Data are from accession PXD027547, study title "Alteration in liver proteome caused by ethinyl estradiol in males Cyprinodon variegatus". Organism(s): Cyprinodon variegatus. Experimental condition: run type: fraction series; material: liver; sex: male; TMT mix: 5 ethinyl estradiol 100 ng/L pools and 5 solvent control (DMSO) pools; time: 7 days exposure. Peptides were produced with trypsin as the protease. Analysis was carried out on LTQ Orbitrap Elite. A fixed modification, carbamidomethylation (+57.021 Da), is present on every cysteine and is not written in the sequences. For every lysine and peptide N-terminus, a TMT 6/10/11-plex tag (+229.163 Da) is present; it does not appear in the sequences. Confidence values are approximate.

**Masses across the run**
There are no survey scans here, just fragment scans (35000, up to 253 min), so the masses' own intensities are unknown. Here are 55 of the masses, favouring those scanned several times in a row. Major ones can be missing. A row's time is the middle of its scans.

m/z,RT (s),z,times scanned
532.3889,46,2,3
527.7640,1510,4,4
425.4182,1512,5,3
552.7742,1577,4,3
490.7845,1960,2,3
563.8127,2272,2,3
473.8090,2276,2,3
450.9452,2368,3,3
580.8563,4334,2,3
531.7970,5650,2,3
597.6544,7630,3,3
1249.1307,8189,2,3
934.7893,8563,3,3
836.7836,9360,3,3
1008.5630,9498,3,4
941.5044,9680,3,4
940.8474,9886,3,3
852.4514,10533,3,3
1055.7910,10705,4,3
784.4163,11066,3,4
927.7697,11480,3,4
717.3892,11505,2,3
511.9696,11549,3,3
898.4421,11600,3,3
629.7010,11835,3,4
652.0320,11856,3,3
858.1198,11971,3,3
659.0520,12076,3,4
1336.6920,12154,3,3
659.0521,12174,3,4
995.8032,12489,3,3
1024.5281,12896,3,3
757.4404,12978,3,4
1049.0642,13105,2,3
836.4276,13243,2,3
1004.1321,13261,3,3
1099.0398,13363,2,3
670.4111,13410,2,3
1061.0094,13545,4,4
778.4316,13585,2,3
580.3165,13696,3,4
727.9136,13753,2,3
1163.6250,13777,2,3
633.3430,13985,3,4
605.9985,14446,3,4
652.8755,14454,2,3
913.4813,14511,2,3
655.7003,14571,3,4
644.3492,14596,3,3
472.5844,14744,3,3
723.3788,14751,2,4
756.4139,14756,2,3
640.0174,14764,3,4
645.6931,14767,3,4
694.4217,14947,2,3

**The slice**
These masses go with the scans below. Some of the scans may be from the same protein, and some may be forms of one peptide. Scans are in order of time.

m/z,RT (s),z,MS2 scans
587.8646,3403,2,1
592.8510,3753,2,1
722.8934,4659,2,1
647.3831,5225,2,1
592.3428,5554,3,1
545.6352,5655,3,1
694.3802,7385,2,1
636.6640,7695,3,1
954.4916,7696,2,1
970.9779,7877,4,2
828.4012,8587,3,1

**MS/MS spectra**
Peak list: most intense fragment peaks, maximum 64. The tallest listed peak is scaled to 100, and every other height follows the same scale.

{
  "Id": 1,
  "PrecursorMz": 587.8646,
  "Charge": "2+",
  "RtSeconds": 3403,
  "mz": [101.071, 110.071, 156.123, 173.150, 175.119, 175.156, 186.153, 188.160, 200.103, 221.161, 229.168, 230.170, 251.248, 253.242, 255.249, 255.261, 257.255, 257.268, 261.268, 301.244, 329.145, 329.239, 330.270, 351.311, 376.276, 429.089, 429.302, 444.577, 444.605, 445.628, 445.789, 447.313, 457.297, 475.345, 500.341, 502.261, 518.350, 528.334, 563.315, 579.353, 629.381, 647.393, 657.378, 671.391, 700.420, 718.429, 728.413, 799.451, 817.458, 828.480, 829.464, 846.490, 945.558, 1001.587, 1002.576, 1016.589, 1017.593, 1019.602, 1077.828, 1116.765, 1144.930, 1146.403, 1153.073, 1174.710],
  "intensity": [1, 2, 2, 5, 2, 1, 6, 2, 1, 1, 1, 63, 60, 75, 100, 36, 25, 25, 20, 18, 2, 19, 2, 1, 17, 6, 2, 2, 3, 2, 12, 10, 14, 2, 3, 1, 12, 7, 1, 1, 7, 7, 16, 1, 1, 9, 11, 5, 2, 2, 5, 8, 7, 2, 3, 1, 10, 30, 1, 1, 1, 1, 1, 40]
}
Peptide call: VQAEAAK (0.99)
From: Antifreeze protein type IV (A0A3Q2EI03)
Ions assigned:
101.071: Q immonium
230.170: cleaved tag
301.244: a1
329.145: QAE internal
329.239: b1
376.276: y1
429.302: a2
447.313: y2
457.297: b2
500.341: a3
518.350: y3
528.334: b3
579.353: precursor-NH3++
629.381: y4-H2O
647.393: y4
657.378: b4
700.420: y5-H2O
718.429: y5
728.413: b5
799.451: b6
828.480: y6-H2O
829.464: y6-NH3
846.490: y6

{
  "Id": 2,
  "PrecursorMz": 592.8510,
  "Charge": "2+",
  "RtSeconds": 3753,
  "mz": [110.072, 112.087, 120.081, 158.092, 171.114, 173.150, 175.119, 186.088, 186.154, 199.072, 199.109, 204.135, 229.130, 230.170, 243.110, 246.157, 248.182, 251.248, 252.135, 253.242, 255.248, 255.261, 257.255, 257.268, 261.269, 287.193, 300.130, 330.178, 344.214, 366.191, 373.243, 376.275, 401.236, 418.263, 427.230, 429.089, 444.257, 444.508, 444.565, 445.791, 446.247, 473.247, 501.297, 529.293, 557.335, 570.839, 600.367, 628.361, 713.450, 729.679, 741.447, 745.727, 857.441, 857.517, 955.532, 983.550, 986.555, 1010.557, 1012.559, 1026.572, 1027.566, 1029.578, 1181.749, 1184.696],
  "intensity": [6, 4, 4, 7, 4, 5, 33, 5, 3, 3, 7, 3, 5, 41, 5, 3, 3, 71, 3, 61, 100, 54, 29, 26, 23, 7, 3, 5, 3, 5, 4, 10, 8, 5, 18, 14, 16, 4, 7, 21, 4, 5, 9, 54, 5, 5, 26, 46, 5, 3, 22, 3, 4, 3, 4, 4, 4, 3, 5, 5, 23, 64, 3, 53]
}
Peptide call: GGGQVIPTAR (0.99)
From: 116 kDa U5 small nuclear ribonucleoprotein component (A0A3Q2CWU7)
Ions assigned:
112.087: R-NH3 immonium
158.092: y1-NH3
175.119: y1
229.130: y2-NH3
230.170: cleaved tag
243.110: GGQ internal
246.157: y2
287.193: b1
330.178: y3-NH3
344.214: b2
373.243: a3
401.236: b3
427.230: y4-NH3
444.257: y4
501.297: a4
529.293: b4
600.367: a5
628.361: b5
713.450: a6
741.447: b6
1184.696: precursor

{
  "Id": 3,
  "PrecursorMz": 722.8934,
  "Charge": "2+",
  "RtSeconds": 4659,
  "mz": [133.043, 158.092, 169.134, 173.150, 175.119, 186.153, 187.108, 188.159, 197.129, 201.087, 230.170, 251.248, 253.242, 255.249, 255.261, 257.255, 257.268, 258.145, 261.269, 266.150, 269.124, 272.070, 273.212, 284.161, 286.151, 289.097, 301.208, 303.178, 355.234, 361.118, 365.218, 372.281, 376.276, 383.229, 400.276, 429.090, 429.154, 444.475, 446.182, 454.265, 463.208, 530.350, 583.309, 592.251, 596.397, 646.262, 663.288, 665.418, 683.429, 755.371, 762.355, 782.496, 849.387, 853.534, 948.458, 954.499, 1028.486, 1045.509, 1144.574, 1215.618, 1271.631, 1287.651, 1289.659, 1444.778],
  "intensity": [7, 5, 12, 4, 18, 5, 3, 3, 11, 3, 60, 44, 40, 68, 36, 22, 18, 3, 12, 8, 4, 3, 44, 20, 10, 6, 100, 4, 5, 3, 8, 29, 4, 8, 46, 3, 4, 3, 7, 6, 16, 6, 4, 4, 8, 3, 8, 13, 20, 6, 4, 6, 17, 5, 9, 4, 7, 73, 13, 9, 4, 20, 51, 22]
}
Peptide call: AVPVSVAECQR (0.99)
From: Mitochondrial amidoxime-reducing component 1-like (A0A3Q2DTL8)
Ions assigned:
133.043: C(cam) immonium
158.092: y1-NH3
169.134: VP-CO internal
175.119: y1
187.108: VS internal
197.129: VP internal
201.087: AE internal
230.170: cleaved tag
258.145: SVA internal
266.150: PVS-H2O internal
273.212: a1
284.161: PVS internal
286.151: y2-NH3
289.097: CQ internal
301.208: b1
303.178: y2
361.118: AEC internal
372.281: a2
383.229: VPVS internal
400.276: b2
446.182: y3-NH3
454.265: PVSVA internal
463.208: y3
583.309: PVSVAE internal
592.251: y4
596.397: b4
646.262: y5-NH3
663.288: y5
665.418: b5-H2O
683.429: b5
762.355: y6
782.496: b6
849.387: y7
853.534: b7
948.458: y8
1028.486: y9-NH3
1045.509: y9
1144.574: y10
1444.778: precursor

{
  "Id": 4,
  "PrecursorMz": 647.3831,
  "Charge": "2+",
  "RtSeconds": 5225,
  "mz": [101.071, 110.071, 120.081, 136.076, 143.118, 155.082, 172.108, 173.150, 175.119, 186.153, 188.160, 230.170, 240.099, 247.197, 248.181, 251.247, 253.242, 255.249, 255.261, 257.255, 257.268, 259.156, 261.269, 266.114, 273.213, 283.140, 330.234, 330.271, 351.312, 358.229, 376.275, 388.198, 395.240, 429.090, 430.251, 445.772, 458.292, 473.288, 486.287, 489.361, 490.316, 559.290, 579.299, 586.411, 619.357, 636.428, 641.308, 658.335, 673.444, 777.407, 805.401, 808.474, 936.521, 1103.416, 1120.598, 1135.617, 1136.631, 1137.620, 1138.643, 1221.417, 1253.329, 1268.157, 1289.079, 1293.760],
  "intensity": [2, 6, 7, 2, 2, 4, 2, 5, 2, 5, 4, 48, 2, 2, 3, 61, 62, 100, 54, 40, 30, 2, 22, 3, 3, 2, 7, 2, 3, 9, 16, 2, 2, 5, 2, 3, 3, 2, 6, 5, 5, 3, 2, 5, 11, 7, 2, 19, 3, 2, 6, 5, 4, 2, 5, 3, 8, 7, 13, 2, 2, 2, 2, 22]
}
Peptide call: QQGDFLK (0.90)
From: Tetratricopeptide repeat protein 39B (A0A3Q2FC80)
Ions assigned:
101.071: Q immonium
120.081: F immonium
230.170: cleaved tag
330.234: a1
358.229: b1
376.275: y1
458.292: a2
486.287: b2
489.361: y2
636.428: y3
641.308: b4-NH3
658.335: b4
777.407: a5
805.401: b5
808.474: y5
1293.760: precursor

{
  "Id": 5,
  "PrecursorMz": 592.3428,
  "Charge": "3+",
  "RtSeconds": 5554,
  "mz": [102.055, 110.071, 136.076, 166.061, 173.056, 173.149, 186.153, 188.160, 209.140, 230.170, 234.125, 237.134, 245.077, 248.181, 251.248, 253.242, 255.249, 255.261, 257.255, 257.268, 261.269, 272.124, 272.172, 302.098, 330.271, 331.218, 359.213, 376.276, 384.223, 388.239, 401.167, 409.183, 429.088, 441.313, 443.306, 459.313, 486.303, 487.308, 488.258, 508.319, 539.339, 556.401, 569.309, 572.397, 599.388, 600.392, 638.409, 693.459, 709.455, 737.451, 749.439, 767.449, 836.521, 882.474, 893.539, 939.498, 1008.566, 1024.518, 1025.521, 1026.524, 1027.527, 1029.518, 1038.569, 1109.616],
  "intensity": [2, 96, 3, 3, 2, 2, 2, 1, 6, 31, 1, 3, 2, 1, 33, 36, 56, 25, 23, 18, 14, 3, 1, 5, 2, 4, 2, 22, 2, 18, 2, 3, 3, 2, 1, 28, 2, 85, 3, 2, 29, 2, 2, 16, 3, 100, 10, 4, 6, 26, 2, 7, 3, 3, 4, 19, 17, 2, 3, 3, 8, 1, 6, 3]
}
Peptide call: TGVIHVGDEVYK (0.99)
From: Mitochondrial amidoxime-reducing component 1-like (A0A3Q2DTL8)
Ions assigned:
102.055: E immonium
110.071: H immonium
136.076: Y immonium
173.056: GD internal
209.140: HV-CO internal
230.170: cleaved tag
237.134: HV internal
245.077: DE internal
272.124: VGD internal
302.098: GDE internal
331.218: b1
376.276: y1
388.239: b2
401.167: VGDE internal
409.183: HVGD internal
459.313: a3
487.308: b3
539.339: y2
569.309: b9++
572.397: a4
600.392: b4
638.409: y3
709.455: a5
737.451: b5
749.439: y4-H2O
767.449: y4
836.521: b6
882.474: y5
893.539: b7
939.498: y6
1008.566: b8
1038.569: y7

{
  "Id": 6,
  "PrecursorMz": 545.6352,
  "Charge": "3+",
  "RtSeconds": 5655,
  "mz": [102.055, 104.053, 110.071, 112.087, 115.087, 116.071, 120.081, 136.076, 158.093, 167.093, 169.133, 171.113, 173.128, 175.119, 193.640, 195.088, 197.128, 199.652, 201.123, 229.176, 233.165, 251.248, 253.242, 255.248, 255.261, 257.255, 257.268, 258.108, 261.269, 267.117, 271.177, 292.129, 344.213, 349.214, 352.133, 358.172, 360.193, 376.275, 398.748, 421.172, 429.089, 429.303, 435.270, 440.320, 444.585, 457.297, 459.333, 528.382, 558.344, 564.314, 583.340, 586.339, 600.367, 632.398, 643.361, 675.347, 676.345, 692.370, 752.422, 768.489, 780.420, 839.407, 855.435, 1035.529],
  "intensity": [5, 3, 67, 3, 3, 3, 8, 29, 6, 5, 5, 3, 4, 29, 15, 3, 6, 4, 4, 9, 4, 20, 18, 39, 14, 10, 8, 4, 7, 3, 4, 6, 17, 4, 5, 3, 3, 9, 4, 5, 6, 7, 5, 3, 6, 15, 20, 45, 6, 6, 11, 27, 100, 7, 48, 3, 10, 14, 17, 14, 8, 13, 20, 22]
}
Peptide call: RVDPVYMGLAER (0.99)
From: acetyl-CoA carboxylase (A0A3Q2C9J6)
Ions assigned:
102.055: E immonium
104.053: M immonium
112.087: R-NH3 immonium
136.076: Y immonium
158.093: y1-NH3
175.119: y1
193.640: b1++
349.214: b4++
352.133: YMG internal
358.172: y3-NH3
360.193: PVY internal
398.748: b5++
583.340: b3-NH3
600.367: b3
676.345: y6
839.407: y7
1035.529: y9

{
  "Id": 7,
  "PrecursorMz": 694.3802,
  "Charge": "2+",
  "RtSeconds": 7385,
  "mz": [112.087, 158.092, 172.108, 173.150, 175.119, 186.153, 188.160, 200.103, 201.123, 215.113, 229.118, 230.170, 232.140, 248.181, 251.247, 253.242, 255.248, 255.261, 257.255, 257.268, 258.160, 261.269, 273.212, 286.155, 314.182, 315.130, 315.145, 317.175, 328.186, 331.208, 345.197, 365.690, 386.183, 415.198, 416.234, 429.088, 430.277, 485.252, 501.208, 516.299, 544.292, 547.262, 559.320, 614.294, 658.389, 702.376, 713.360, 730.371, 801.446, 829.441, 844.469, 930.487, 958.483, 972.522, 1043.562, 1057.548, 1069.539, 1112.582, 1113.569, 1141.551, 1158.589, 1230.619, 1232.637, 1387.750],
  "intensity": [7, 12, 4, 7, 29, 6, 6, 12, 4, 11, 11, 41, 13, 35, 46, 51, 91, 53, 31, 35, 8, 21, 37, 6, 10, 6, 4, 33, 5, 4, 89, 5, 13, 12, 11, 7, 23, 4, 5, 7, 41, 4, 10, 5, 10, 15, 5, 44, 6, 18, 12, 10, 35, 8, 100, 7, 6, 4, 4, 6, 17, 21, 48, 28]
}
Peptide call: N(deam)AQWVEVVGR (0.99)
From: Pterin-4-alpha-carbinolamine dehydratase (A0A3Q2CG52)
Ions assigned:
112.087: R-NH3 immonium
158.092: y1-NH3
175.119: y1
215.113: y2-NH3
230.170: cleaved tag
232.140: y2
314.182: y3-NH3
328.186: VEV internal
331.208: y3
345.197: b1
386.183: AQW internal
415.198: WVE internal
416.234: b2
430.277: y4
485.252: AQWV internal
516.299: a3
544.292: b3
559.320: y5
658.389: y6
702.376: a4
730.371: b4
801.446: a5
829.441: b5
844.469: y7
930.487: a6
958.483: b6
972.522: y8
1043.562: y9
1057.548: b7
1387.750: precursor

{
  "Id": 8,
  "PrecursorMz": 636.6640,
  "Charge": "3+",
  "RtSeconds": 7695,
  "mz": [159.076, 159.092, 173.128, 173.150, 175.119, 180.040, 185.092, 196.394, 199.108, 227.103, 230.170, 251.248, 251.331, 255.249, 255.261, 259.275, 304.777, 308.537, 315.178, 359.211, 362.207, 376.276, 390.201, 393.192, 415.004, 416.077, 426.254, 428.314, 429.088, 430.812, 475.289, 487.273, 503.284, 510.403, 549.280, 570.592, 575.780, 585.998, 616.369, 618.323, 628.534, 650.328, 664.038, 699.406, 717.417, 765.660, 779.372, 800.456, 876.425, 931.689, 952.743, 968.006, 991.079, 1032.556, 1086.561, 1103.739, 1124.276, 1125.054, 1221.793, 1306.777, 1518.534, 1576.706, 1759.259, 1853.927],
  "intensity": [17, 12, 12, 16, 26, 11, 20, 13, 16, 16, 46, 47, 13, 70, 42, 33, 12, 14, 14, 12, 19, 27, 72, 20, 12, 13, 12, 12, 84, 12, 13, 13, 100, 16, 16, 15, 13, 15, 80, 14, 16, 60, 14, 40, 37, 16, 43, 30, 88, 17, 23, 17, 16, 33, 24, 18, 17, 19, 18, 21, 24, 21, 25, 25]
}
Peptide call: CLLTTVDPETGVMSR (0.99)
From: Mitochondrial amidoxime-reducing component 1-like (A0A3Q2DTL8)
Ions assigned:
175.119: y1
230.170: cleaved tag
362.207: a1
390.201: b1
393.192: y3
475.289: a2
503.284: b2
549.280: y5
616.369: b3
650.328: y6
699.406: b4-H2O
717.417: b4
779.372: y7
800.456: b5-H2O
876.425: y8
1032.556: b7

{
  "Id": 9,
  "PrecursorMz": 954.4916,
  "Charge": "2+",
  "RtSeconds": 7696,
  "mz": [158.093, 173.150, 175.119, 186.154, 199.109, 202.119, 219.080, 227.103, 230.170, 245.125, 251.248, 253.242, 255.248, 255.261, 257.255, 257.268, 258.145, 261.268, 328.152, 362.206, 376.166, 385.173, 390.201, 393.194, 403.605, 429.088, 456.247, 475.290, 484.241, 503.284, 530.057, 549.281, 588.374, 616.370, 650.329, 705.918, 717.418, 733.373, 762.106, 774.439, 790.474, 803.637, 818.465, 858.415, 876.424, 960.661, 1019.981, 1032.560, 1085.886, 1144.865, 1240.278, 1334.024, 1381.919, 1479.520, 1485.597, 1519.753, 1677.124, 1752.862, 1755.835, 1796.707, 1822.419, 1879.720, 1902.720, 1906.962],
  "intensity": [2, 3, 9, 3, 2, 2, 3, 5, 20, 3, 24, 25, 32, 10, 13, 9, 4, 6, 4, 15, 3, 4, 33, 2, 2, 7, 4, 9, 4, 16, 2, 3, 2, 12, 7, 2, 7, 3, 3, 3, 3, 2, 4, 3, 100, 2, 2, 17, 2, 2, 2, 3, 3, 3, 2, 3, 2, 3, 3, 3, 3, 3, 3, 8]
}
The same neutral mass as scan 8, in a different charge state and at about the same time. Shared peaks include that scan's b3, b4, b7, y1, y3, y5, y6 and y8.
Peptide call: CLLTTVDPETGVMSR (0.99)
From: Mitochondrial amidoxime-reducing component 1-like (A0A3Q2DTL8)
Ions assigned:
158.093: y1-NH3
175.119: y1
199.109: PE-CO internal
219.080: MS internal
227.103: PE internal
230.170: cleaved tag
245.125: y2-NH3
258.145: TGV internal
328.152: PET internal
362.206: a1
376.166: y3-NH3
385.173: PETG internal
390.201: b1
393.194: y3
475.290: a2
484.241: PETGV internal
503.284: b2
549.281: y5
588.374: a3
616.370: b3
650.329: y6
717.418: b4
790.474: a5
818.465: b5
858.415: y8-H2O
876.424: y8
1032.560: b7

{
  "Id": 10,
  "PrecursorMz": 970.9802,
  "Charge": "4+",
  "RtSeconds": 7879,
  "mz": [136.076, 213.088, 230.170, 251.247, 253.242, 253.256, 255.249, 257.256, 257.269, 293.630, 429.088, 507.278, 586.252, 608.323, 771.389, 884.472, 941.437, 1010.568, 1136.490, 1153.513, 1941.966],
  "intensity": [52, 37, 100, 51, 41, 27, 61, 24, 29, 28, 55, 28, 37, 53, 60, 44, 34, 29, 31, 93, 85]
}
Peptide call: GGYTYLN(deam)GPDMEELKFPVQQPDNQIHNCR picked at isotope +1 (0.65) / GGYTYLNGPDMEELKFPVQQPDNQIHNCR picked at isotope +2 (0.20) / something else (0.15)
From: Mitochondrial amidoxime-reducing component 1-like (A0A3Q2DTL8), if the peptide is right
Ions assigned, taking the likeliest candidate:
136.076: Y immonium
213.088: PD internal
230.170: cleaved tag
293.630: y4++
507.278: b3
586.252: y4
608.323: b4
771.389: b5
884.472: b6
941.437: y7
1136.490: y9-NH3
1153.513: y9

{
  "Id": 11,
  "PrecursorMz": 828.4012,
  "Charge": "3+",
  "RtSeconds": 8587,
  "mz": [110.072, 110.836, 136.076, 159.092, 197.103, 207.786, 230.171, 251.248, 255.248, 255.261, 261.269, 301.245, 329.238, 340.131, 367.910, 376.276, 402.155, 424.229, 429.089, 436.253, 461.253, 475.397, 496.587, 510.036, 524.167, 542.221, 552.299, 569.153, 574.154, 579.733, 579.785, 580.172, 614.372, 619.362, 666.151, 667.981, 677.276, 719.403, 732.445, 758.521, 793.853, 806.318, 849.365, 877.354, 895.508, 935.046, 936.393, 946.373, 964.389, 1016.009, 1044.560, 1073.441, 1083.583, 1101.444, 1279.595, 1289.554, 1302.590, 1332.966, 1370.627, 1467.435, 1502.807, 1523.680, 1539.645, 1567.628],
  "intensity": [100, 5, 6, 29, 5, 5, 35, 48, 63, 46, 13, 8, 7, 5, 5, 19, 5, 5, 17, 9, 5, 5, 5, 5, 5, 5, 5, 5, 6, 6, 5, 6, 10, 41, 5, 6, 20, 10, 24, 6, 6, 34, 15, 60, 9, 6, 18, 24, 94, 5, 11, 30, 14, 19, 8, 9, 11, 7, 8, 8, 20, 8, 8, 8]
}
Peptide call: DCGDEASHWLTSYLGGEK (0.99)
From: Mitochondrial amidoxime-reducing component 1-like (A0A3Q2DTL8)
Ions assigned:
110.072: H immonium
136.076: Y immonium
159.092: W immonium
230.171: cleaved tag
376.276: y1
542.221: b8-H2O++
619.362: y4
677.276: b4
732.445: y5
806.318: b5
849.365: a6
877.354: b6
895.508: y6
936.393: a7
946.373: b7-H2O
964.389: b7
1083.583: y8
1101.444: b8

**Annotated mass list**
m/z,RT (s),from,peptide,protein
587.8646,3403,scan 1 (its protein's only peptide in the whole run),VQAEAAK,Antifreeze protein type IV (A0A3Q2EI03) (rests on one peptide)
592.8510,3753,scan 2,GGGQVIPTAR,116 kDa U5 small nuclear ribonucleoprotein component (A0A3Q2CWU7)
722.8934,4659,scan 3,AVPVSVAECQR,Mitochondrial amidoxime-reducing component 1-like (A0A3Q2DTL8)
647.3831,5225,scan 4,QQGDFLK,Tetratricopeptide repeat protein 39B (A0A3Q2FC80)
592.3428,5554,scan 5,TGVIHVGDEVYK,Mitochondrial amidoxime-reducing component 1-like (A0A3Q2DTL8)
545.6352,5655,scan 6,RVDPVYMGLAER,acetyl-CoA carboxylase (A0A3Q2C9J6)
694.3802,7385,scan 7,N(deam)AQWVEVVGR,Pterin-4-alpha-carbinolamine dehydratase (A0A3Q2CG52)
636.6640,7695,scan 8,CLLTTVDPETGVMSR,Mitochondrial amidoxime-reducing component 1-like (A0A3Q2DTL8)
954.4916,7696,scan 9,CLLTTVDPETGVMSR,Mitochondrial amidoxime-reducing component 1-like (A0A3Q2DTL8)
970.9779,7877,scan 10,GGYTYLN(deam)GPDMEELKFPVQQPDNQIHNCR picked at isotope +1 (uncertain),"Mitochondrial amidoxime-reducing component 1-like (A0A3Q2DTL8), if the peptide is right"
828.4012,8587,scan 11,DCGDEASHWLTSYLGGEK,Mitochondrial amidoxime-reducing component 1-like (A0A3Q2DTL8)

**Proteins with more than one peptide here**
- Scans 3, 5, 8, 9 and 11: 4 peptides of Mitochondrial amidoxime-reducing component 1-like (A0A3Q2DTL8). These scans cover residues 63-73, 151-168, 265-279 and 315-326 of its 329 residues. Scan 10 may belong here too.